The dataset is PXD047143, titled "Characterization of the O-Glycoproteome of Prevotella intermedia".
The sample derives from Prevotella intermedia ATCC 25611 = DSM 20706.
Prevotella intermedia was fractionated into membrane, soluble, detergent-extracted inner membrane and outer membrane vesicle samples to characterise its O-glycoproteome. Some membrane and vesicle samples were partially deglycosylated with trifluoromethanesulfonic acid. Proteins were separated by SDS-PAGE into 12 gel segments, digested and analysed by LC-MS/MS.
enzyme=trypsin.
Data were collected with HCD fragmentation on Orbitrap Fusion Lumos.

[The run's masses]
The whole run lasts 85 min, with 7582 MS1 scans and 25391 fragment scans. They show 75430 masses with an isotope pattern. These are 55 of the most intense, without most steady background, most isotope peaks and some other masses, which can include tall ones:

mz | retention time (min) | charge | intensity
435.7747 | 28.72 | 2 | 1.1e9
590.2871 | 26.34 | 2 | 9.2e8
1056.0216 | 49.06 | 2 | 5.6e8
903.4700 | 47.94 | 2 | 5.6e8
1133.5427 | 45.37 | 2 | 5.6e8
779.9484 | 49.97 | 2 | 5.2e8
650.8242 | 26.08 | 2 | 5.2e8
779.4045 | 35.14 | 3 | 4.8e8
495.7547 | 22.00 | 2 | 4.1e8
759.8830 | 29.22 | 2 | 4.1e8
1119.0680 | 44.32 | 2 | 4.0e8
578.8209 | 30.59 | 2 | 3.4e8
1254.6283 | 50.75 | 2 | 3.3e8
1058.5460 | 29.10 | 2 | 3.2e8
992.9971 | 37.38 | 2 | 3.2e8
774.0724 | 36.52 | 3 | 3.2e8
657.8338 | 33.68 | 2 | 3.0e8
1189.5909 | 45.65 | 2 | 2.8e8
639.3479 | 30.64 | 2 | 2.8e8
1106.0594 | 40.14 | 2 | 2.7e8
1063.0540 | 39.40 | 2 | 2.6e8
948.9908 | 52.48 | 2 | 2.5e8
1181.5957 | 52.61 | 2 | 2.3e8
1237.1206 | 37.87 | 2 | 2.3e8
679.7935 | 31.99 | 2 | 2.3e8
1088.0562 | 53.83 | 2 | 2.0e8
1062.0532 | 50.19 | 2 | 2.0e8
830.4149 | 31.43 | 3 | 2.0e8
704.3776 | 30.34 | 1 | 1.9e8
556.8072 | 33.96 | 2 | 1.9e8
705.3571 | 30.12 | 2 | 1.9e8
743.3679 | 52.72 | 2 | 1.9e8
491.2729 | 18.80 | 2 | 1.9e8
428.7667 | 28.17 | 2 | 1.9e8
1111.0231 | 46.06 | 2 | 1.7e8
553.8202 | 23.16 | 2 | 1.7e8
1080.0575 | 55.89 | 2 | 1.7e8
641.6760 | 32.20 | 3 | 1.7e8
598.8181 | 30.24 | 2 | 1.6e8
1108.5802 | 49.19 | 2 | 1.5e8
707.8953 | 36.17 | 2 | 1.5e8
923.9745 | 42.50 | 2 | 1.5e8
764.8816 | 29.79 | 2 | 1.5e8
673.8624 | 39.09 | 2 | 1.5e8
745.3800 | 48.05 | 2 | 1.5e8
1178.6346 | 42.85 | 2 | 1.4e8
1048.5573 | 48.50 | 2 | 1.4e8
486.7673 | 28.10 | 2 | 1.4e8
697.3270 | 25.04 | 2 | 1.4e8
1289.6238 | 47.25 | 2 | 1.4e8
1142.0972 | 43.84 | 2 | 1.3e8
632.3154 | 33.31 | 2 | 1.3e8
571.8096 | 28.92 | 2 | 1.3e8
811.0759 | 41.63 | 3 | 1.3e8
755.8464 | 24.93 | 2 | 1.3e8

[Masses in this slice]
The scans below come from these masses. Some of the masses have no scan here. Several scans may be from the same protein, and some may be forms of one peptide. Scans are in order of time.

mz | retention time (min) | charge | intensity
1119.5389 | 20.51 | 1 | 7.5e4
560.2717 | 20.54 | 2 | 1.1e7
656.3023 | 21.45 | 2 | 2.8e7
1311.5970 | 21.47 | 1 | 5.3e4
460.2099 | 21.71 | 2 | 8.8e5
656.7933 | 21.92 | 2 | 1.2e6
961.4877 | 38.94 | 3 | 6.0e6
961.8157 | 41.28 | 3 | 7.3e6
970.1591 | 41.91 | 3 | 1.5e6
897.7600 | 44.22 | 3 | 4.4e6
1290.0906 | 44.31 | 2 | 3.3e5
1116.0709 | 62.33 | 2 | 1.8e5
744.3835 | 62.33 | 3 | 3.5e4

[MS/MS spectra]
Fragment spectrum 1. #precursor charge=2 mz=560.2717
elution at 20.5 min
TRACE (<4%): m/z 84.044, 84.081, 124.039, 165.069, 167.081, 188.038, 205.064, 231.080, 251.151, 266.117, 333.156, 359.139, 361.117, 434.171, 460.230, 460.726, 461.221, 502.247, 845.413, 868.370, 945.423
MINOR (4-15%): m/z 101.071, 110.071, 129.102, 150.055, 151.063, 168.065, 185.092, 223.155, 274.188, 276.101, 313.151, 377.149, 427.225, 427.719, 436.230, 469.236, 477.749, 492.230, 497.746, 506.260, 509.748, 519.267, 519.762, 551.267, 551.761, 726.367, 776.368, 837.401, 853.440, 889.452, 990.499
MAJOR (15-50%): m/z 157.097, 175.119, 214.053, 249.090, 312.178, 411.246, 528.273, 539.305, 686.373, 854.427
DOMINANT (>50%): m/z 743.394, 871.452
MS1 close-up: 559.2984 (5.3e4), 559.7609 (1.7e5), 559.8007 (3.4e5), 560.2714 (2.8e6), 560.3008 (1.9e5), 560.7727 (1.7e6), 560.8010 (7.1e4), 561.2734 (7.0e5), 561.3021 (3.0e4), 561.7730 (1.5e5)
Labelled peaks: 175.119 y1 +R | 312.178 y2 +H | 411.246 y3 +V | 539.305 y4 +Q | 686.373 y5 +F | 743.394 y6 +G | 871.452 y7 +Q | 436.230 y7^2 | 509.748 y8^2 +M[Oxidation] | 249.090 b2 +TM[Oxidation] | 377.149 b3 +Q | 434.171 b4 +G | 945.423 b8 | 726.367 y6-NH3 | 854.427 y7-NH3 | 427.719 y7-NH3^2 | 477.749 y8-CH4SO^2 | 185.092 b2-CH4SO | 231.080 b2-H2O | 313.151 b3-CH4SO | 359.139 b3-H2O | 528.273 precursor-CH4SO^2 | 551.267 precursor-H2O^2 | 551.761 precursor-NH3^2 | 276.101 M[Oxidation]Q internal | 333.156 QGF internal | 84.044 imm Q-NH3 | 101.071 imm Q | 110.071 imm H
Matches:
- TM[Oxidation]QGFQVHR 0.99
Protein: Isoleucine--tRNA ligase (ileS, A0A2M8TJS0)

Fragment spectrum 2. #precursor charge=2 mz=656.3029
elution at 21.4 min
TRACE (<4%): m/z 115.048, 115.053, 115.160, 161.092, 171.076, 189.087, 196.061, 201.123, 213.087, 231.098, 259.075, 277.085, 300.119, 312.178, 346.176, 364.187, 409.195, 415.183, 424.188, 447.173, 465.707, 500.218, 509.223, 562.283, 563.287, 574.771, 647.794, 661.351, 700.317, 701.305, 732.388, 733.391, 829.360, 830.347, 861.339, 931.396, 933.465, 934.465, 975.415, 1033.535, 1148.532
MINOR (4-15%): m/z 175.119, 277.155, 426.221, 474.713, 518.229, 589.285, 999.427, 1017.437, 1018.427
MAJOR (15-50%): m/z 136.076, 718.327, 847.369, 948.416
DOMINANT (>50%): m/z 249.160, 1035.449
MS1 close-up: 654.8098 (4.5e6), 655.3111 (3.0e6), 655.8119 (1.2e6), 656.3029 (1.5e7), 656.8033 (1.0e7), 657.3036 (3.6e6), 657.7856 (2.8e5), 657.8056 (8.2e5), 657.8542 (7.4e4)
Labelled peaks: 175.119 y1 +R | 312.178 y2 +H | 426.221 y3 +N | 589.285 y4 +Y | 718.327 y5 +E | 847.369 y6 +E | 424.188 y6^2 | 948.416 y7 +T | 474.713 y7^2 | 1035.449 y8 +S | 518.229 y8^2 | 1148.532 y9 +I | 574.771 y9^2 | 277.155 b2 +YI | 364.187 b3 +S | 409.195 y3-NH3 | 700.317 y5-H2O | 701.305 y5-NH3 | 829.360 y6-H2O | 830.347 y6-NH3 | 415.183 y6-H2O^2 | 931.396 y7-NH3 | 465.707 y7-H2O^2 | 1017.437 y8-H2O | 1018.427 y8-NH3 | 509.223 y8-H2O^2 | 346.176 b3-H2O | 249.160 a2 | 647.794 precursor-NH3^2 | 161.092 ST-CO internal | 171.076 ST-H2O internal | 189.087 ST internal | 201.123 IS internal | 213.087 TE-H2O internal | 231.098 TE internal | 447.173 STEE internal | 136.076 imm Y
Matches:
- YISTEEYNHR 0.99
Protein: Isoleucine--tRNA ligase (ileS, A0A2M8TJS0)
Another precursor seems to contribute: EM[Oxidation]VSNAVDATQK, charge 2, m/z 654.81; its peaks: 277.085 b2 | 562.283 y5 | 661.351 y6 | 732.388 y7 | 933.465 y9

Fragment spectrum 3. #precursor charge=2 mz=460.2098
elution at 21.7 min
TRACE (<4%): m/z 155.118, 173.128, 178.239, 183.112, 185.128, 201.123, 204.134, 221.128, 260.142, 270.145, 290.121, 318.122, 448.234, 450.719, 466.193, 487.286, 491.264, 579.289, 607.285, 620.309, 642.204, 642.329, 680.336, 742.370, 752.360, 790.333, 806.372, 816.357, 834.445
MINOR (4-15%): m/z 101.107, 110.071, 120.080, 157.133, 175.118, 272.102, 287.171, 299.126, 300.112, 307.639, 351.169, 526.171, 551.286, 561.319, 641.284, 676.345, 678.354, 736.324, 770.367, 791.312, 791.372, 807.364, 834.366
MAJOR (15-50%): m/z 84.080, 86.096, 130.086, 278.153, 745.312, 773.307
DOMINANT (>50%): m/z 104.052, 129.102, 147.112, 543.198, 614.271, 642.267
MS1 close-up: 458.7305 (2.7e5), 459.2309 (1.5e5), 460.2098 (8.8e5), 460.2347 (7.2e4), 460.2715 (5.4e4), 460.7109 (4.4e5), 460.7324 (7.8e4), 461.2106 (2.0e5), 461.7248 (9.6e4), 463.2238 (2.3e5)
Labelled peaks: 147.112 y1 +K | 278.153 y2 +M | 491.264 y4 +NV | 620.309 y5 +E | 300.112 b2 +C[Pyro-carbamidomethyl]R | 543.198 b4 +EN | 272.102 b4^2 | 642.267 b5 +V | 773.307 b6 +M | 129.102 y1-H2O | 130.086 y1-NH3 | 260.142 y2-H2O | 526.171 b4-NH3 | 614.271 a5 | 745.312 a6 | 84.080 imm K-NH3 | 101.107 imm K | 104.052 imm M
Matches:
- C[Pyro-carbamidomethyl]RENVMK 0.70
Protein: Isoleucine--tRNA ligase (ileS, A0A2M8TJS0), if the peptide is right

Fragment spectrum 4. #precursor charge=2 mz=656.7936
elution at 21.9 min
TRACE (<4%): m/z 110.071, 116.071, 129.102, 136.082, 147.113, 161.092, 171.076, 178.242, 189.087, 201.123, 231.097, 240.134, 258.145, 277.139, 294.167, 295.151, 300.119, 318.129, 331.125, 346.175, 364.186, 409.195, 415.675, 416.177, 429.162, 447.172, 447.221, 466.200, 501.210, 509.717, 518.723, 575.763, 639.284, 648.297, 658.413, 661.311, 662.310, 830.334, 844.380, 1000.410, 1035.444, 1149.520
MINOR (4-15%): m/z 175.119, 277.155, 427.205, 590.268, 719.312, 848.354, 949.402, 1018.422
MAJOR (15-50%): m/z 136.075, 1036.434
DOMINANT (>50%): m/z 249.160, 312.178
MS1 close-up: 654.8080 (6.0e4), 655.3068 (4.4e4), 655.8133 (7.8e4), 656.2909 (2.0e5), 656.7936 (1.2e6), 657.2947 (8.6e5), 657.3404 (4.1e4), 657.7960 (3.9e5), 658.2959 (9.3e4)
Compared with scan 2, this peptide measures about 0.98 Da heavier. The peaks in common include scan 2's b2, b3, y1 and y2. Moved by the same mass: scan 2's y3 to 427.205, y4 to 590.268, y5 to 719.312, y6 to 848.354, y7 to 949.402.
Labelled peaks: 175.119 y1 +R | 312.178 y2 +H | 427.205 y3 +N[Deamidated] | 590.268 y4 +Y | 719.312 y5 +E | 848.354 y6 +E | 949.402 y7 +T | 1036.434 y8 +S | 518.723 y8^2 | 1149.520 y9 +I | 277.155 b2 +YI | 364.186 b3 +S | 294.167 y2-H2O | 295.151 y2-NH3 | 409.195 y3-H2O | 415.675 y6-H2O^2 | 466.200 y7-H2O^2 | 1018.422 y8-H2O | 509.717 y8-H2O^2 | 346.175 b3-H2O | 447.221 b4-H2O | 249.160 a2 | 161.092 ST-CO internal | 171.076 ST-H2O internal | 189.087 ST internal | 201.123 IS internal | 231.097 TE internal | 300.119 STE-H2O internal | 318.129 STE internal | 447.172 STEE internal | 110.071 imm H | 136.075 imm Y
Matches:
- YISTEEYN[Deamidated]HR 0.99
Protein: Isoleucine--tRNA ligase (ileS, A0A2M8TJS0)

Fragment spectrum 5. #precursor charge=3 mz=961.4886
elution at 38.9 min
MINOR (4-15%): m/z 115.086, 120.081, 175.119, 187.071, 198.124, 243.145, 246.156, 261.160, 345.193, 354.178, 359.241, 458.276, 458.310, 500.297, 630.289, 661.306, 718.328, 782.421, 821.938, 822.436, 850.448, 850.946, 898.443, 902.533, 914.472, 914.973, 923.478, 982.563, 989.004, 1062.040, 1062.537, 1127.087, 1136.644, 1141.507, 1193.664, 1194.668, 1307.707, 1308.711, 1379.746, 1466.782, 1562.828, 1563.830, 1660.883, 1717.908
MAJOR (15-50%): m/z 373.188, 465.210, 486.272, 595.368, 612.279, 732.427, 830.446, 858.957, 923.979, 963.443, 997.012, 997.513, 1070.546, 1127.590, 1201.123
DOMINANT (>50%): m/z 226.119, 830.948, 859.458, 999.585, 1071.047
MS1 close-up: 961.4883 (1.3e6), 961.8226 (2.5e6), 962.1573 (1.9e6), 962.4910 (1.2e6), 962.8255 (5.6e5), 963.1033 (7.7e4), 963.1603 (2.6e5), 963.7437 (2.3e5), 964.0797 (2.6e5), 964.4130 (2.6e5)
Labelled peaks: 175.119 y1 +R | 246.156 y2 +A | 359.241 y3 +L | 458.310 y4 +V | 595.368 y5 +H | 732.427 y6 +H | 902.533 y8 +GI | 999.585 y9 +P | 500.297 y9^2 | 1136.644 y10 +H | 1193.664 y11 +G | 1307.707 y12 +N | 1562.828 y15 +PSA | 830.446 y16^2 +P | 858.957 y17^2 +G | 923.478 y18^2 +E | 997.012 y19^2 +F | 1070.546 y20^2 +F | 1127.087 y21^2 +I | 187.071 b2 +EG | 630.289 b6 | 982.563 y9-NH3 | 821.938 y16-NH3^2 | 850.448 y17-NH3^2 | 914.472 y18-H2O^2 | 914.973 y18-NH3^2 | 1062.040 y20-NH3^2 | 465.210 b5-H2O | 612.279 b6-H2O | 198.124 PQ-CO internal | 226.119 PQ internal | 261.160 FI internal | 354.178 GAPQ internal | 373.188 PQF internal | 486.272 PQFI internal | 120.081 imm F | 822.436 y16-NH3^2 13C | 830.948 y16^2 13C | 850.946 y17-NH3^2 13C | 859.458 y17^2 13C | 923.979 y18^2 13C | 1062.537 y20-NH3^2 13C | 1194.668 y11 13C | 1308.711 y12 13C | 1563.830 y15 13C
Matches:
- EGAPQFIFFEGPPSANGHPGIHHVLAR 0.99
Protein: Isoleucine--tRNA ligase (ileS, A0A2M8TJS0)

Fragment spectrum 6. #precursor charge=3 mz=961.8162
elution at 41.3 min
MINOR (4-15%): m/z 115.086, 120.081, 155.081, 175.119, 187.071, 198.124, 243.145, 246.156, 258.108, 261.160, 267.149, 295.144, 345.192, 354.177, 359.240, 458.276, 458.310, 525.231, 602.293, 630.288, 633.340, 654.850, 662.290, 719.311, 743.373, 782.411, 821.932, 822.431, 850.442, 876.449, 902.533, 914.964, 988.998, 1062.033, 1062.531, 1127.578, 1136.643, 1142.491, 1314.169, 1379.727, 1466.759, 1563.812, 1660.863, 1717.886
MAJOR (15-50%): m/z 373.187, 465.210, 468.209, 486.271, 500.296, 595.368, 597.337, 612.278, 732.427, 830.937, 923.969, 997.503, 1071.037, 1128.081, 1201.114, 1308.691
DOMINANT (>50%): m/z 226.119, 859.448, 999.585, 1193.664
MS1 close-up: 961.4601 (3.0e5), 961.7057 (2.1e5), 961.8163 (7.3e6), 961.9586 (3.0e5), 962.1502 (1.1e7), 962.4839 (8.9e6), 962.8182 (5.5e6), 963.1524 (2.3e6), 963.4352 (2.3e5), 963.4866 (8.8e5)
Relative to scan 5, this peptide measures about 0.98 Da heavier. The peaks in common include that scan's y4, y5, y6, y8, y9, y9^2, y10 and y11. Moved by the same mass, divided by the ion's charge: scan 5's y12 to 1308.691, y15 to 1563.812, y16^2 to 830.937, y17^2 to 859.448, y18^2 to 923.969.
Labelled peaks: 175.119 y1 +R | 246.156 y2 +A | 359.240 y3 +L | 458.310 y4 +V | 595.368 y5 +H | 732.427 y6 +H | 902.533 y8 +GI | 999.585 y9 +P | 500.296 y9^2 | 1136.643 y10 +H | 1193.664 y11 +G | 597.337 y11^2 | 1308.691 y12 +N[Deamidated] | 654.850 y12^2 | 1379.727 y13 +A | 1466.759 y14 +S | 1563.812 y15 +P | 782.411 y15^2 | 1660.863 y16 +P | 830.937 y16^2 | 1717.886 y17 +G | 859.448 y17^2 | 923.969 y18^2 +E | 997.503 y19^2 +F | 1071.037 y20^2 +F | 1127.578 y21^2 +I | 1201.114 y22^2 +F | 187.071 b2 +EG | 258.108 b3 +A | 630.288 b6 +PQF | 743.373 b7 +I | 821.932 y16-H2O^2 | 822.431 y16-NH3^2 | 850.442 y17-H2O^2 | 914.964 y18-H2O^2 | 988.998 y19-NH3^2 | 1062.033 y20-H2O^2 | 1062.531 y20-NH3^2 | 465.210 b5-H2O | 612.278 b6-H2O | 602.293 a6 | 155.081 GP internal | 198.124 PQ-CO internal | 226.119 PQ internal | 261.160 FI internal | 267.149 FF-CO internal | 295.144 FF internal | 354.177 GAPQ internal | 373.187 PQF internal | 468.209 PPSAN[Deamidated] internal | 486.271 PQFI internal | 525.231 PPSAN[Deamidated]G internal | 633.340 PQFIF internal | 120.081 imm F | 1128.081 y21^2 13C
Matches:
- EGAPQFIFFEGPPSAN[Deamidated]GHPGIHHVLAR 0.99
Protein: Isoleucine--tRNA ligase (ileS, A0A2M8TJS0)

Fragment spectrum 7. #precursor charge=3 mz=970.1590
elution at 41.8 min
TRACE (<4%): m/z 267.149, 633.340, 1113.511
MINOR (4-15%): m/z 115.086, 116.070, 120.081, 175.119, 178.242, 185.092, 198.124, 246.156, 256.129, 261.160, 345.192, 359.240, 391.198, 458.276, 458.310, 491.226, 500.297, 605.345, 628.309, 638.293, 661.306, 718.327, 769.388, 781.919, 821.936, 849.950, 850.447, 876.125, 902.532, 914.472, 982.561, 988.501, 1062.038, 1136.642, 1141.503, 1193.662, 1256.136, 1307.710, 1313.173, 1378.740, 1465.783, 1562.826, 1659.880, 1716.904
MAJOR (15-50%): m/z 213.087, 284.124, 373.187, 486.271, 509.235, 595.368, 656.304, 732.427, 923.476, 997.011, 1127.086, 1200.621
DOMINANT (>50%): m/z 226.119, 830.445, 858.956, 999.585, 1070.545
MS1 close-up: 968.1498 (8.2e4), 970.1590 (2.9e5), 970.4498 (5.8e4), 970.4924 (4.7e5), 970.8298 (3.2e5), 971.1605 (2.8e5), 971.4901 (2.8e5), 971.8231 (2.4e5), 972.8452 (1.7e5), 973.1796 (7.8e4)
Compared with scan 5, this peptide measures about 26.01 Da heavier. Shared peaks include that scan's y12, y15, y16^2, y17^2, y18^2, y19^2, y20^2 and y21^2. Moved by the same mass: scan 5's b2 to 213.087, b6 to 656.304.
Labelled peaks: 175.119 y1 +R | 246.156 y2 +A | 359.240 y3 +L | 458.310 y4 +V | 595.368 y5 +H | 732.427 y6 +H | 902.532 y8 +GI | 999.585 y9 +P | 500.297 y9^2 | 1136.642 y10 +H | 1193.662 y11 +G | 1307.710 y12 +N | 1378.740 y13 +A | 1465.783 y14 +S | 1562.826 y15 +P | 781.919 y15^2 | 1659.880 y16 +P | 830.445 y16^2 | 1716.904 y17 +G | 858.956 y17^2 | 923.476 y18^2 +E | 997.011 y19^2 +F | 1070.545 y20^2 +F | 1127.086 y21^2 +I | 1200.621 y22^2 +F | 1313.173 y24^2 +PQ | 213.087 b2 +[Delta:H(2)C(2)]-EG | 284.124 b3 +A | 509.235 b5 +PQ | 656.304 b6 +F | 769.388 b7 +I | 982.561 y9-NH3 | 821.936 y16-NH3^2 | 849.950 y17-H2O^2 | 850.447 y17-NH3^2 | 914.472 y18-H2O^2 | 988.501 y19-NH3^2 | 1062.038 y20-NH3^2 | 1256.136 y23-NH3^2 | 491.226 b5-H2O | 638.293 b6-H2O | 185.092 a2 | 256.129 a3 | 628.309 a6 | 198.124 PQ-CO internal | 226.119 PQ internal | 261.160 FI internal | 373.187 PQF internal | 486.271 PQFI internal | 633.340 PQFIF internal | 120.081 imm F
Matches:
- [Delta:H(2)C(2)]-EGAPQFIFFEGPPSANGHPGIHHVLAR 0.90
Protein: Isoleucine--tRNA ligase (ileS, A0A2M8TJS0)

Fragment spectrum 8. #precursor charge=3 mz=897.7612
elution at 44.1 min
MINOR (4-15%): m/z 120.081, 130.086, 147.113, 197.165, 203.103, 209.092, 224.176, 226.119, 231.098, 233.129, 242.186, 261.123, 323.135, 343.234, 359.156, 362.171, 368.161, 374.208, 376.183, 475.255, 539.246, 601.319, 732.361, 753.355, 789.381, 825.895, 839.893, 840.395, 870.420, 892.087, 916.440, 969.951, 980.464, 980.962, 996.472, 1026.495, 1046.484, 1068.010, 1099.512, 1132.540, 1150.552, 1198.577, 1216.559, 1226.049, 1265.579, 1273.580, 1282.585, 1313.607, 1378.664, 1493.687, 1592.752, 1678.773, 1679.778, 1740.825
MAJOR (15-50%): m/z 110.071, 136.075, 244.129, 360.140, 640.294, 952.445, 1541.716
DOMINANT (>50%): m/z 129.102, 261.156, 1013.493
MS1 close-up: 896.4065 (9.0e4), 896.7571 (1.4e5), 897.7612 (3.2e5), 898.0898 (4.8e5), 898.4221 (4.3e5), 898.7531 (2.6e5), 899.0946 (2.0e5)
Labelled peaks: 147.113 y1 +K | 261.156 y2 +N | 376.183 y3 +D | 539.246 y4 +Y | 640.294 y5 +T | 916.440 y7 +YI | 1013.493 y8 +P | 1150.552 y9 +H | 1265.579 y10 +D | 1378.664 y11 +L | 1493.687 y12 +D | 1592.752 y13 +V | 870.420 y14^2 +F | 980.464 y16^2 +GY | 242.186 b2 +KL | 343.234 b3 +T | 601.319 b5 +EE | 732.361 b6 +M | 789.381 b7 +G | 952.445 b8 +Y | 1099.512 b9 +F | 1198.577 b10 +V | 1313.607 b11 +D | 1541.716 b13 +LD | 1678.773 b14 +H | 839.893 b14^2 | 969.951 b16^2 +PY | 1026.495 b17^2 +I | 129.102 y1-H2O | 130.086 y1-NH3 | 244.129 y2-NH3 | 359.156 y3-NH3 | 261.123 y4-H2O^2 | 996.472 y8-NH3 | 1132.540 y9-H2O | 1273.580 y21-NH3^2 | 224.176 b2-H2O | 1068.010 b18-H2O^2 | 892.087 precursor-NH3^3 | 203.103 TE-CO internal | 231.098 TE internal | 360.140 TEE internal | 362.171 FVD internal | 368.161 GYF internal | 374.208 PYI internal | 475.255 FVDL internal | 110.071 imm H | 120.081 imm F | 136.075 imm Y | 840.395 b14^2 13C | 980.962 y16^2 13C | 1679.778 b14 13C
Matches:
- KLTEEMGYFVDLDHPYITYDNK 0.99
Protein: Isoleucine--tRNA ligase (ileS, A0A2M8TJS0)

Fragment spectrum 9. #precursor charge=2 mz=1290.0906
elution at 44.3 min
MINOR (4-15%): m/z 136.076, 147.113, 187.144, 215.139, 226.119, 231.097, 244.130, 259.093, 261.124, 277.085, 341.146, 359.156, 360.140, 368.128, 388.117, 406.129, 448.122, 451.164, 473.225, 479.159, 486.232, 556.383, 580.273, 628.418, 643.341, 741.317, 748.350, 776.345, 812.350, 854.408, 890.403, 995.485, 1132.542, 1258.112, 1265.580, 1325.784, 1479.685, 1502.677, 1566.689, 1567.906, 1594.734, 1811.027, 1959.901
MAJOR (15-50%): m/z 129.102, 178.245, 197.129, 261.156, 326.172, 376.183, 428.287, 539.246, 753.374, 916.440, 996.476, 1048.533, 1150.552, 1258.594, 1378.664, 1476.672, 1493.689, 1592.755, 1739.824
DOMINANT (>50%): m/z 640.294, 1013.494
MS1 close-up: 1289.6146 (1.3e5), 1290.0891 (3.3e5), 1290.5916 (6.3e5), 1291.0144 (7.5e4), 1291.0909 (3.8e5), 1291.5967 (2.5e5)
Relative to scan 8, the neutral mass is about 112.10 Da lighter. Recurring here: scan 8's y5, y7, y8, y9, y10, y11, y12 and y13. Shifted by that mass: scan 8's b14 to 1566.689 (b13 here).
Labelled peaks: 147.113 y1 +K | 261.156 y2 +N | 376.183 y3 +D | 539.246 y4 +Y | 640.294 y5 +T | 753.374 y6 +I | 916.440 y7 +Y | 1013.494 y8 +P | 1150.552 y9 +H | 1265.580 y10 +D | 1378.664 y11 +L | 1493.689 y12 +D | 1592.755 y13 +V | 1739.824 y14 +F | 1959.901 y16 +GY | 215.139 b2 +LT | 473.225 b4 +EE | 1566.689 b13 | 129.102 y1-H2O | 244.130 y2-NH3 | 359.156 y3-NH3 | 995.485 y8-H2O | 996.476 y8-NH3 | 1132.542 y9-H2O | 1476.672 y12-NH3 | 197.129 b2-H2O | 326.172 b3-H2O | 776.345 b7-CH4SO | 1502.677 b13-CH4SO | 187.144 a2 | 231.097 TE internal | 259.093 EE internal | 261.124 PY internal | 277.085 EM[Oxidation] internal | 360.140 TEE internal | 368.128 M[Oxidation]GY internal | 388.117 EEM[Oxidation]-H2O internal | 406.129 EEM[Oxidation] internal | 136.076 imm Y
Matches:
- LTEEM[Oxidation]GYFVDLDHPYITYDNK 0.99
Protein: Isoleucine--tRNA ligase (ileS, A0A2M8TJS0)

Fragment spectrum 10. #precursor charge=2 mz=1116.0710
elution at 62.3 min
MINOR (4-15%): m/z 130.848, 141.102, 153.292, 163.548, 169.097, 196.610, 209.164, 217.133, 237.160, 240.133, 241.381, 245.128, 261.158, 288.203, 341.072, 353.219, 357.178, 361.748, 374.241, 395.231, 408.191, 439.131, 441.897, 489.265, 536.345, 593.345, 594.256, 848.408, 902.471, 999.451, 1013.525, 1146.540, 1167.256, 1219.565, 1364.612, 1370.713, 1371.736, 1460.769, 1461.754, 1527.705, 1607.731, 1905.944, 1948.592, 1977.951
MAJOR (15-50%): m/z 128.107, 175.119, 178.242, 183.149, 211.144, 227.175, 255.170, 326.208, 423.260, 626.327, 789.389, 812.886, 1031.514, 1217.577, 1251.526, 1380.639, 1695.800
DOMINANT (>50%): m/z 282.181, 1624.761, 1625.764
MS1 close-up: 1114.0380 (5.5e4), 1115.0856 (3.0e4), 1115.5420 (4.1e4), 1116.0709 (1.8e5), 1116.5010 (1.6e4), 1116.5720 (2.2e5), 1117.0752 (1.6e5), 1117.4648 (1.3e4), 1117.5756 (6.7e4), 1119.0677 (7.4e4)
Labelled peaks: 261.158 y3 +GGK | 374.241 y4 +L | 489.265 y5 +D | 626.327 y6 +H | 789.389 y7 +Y | 902.471 y8 +L | 1031.514 y9 +E | 1146.540 y10 +D | 1217.577 y11 +A | 1380.639 y12 +Y | 1527.705 y13 +F | 1624.761 y14 +P | 812.886 y14^2 | 1695.800 y15 +A | 848.408 y15^2 | 1905.944 y17 +PL | 255.170 b2 +[Formyl]-LI | 326.208 b3 +A | 423.260 b4 +P | 536.345 b5 +L | 1607.731 y14-NH3 | 237.160 b2-H2O | 227.175 a2 | 141.102 AP-CO internal | 169.097 AP internal | 183.149 PL-CO internal | 211.144 PL internal | 217.133 PF-CO internal | 245.128 PF internal | 282.181 IAP internal | 353.219 APLA internal | 408.191 PFY internal | 594.256 PFYAD internal | 1625.764 y14 13C
Matches:
- [Formyl]-LIAPLAPFYADELYHDLGGK 0.85
Protein: a variant or close relative of Isoleucine--tRNA ligase (ileS, A0A2M8TJS0)

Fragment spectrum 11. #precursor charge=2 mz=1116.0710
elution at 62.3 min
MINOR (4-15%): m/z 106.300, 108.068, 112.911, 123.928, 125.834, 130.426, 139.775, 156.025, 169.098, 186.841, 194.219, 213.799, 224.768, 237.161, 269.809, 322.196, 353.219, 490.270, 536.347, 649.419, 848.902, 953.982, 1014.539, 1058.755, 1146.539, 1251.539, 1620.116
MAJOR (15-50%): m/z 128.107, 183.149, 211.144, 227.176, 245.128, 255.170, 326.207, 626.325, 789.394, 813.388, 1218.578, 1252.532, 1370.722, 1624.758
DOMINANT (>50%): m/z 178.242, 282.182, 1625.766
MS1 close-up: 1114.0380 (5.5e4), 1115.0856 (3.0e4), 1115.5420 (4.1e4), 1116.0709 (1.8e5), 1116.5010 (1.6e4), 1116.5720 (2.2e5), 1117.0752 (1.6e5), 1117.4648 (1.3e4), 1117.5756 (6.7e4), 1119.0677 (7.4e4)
Labelled peaks: 626.325 y6 | 789.394 y7 +Y | 1146.539 y10 +DEL | 1624.758 y14 | 255.170 b2 +[Formyl]-LI | 326.207 b3 +A | 536.347 b5 +PL | 237.161 b2-H2O | 227.176 a2 | 282.182 IAP internal | 353.219 APLA internal
Matches:
- [Formyl]-LIAPLAPFYADELYHDLGGK 0.30
Protein: a variant or close relative of Isoleucine--tRNA ligase (ileS, A0A2M8TJS0), if the peptide is right

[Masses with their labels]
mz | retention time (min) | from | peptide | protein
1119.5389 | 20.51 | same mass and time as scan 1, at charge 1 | TM[Oxidation]QGFQVHR | ileS
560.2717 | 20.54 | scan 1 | TM[Oxidation]QGFQVHR | ileS
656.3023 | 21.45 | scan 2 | YISTEEYNHR | ileS
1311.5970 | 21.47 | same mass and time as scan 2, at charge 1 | YISTEEYNHR | ileS
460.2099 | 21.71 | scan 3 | C[Pyro-carbamidomethyl]RENVMK (uncertain) | ileS, if the peptide is right
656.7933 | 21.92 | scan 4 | YISTEEYN[Deamidated]HR | ileS
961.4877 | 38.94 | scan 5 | EGAPQFIFFEGPPSANGHPGIHHVLAR | ileS
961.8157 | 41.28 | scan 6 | EGAPQFIFFEGPPSAN[Deamidated]GHPGIHHVLAR | ileS
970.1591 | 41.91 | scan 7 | [Delta:H(2)C(2)]-EGAPQFIFFEGPPSANGHPGIHHVLAR | ileS
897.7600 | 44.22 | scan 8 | KLTEEMGYFVDLDHPYITYDNK | ileS
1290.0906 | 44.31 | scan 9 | LTEEM[Oxidation]GYFVDLDHPYITYDNK | ileS
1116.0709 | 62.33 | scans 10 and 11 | [Formyl]-LIAPLAPFYADELYHDLGGK | a variant or close relative of ileS
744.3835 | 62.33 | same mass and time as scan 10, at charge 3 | [Formyl]-LIAPLAPFYADELYHDLGGK | a variant or close relative of ileS

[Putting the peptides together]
- Scans 1, 2, 4, 5, 6, 7, 8, 9 and 10: 6 peptides of Isoleucine--tRNA ligase (ileS, A0A2M8TJS0) or of its close relatives. Scans 3 and 11 may belong here too.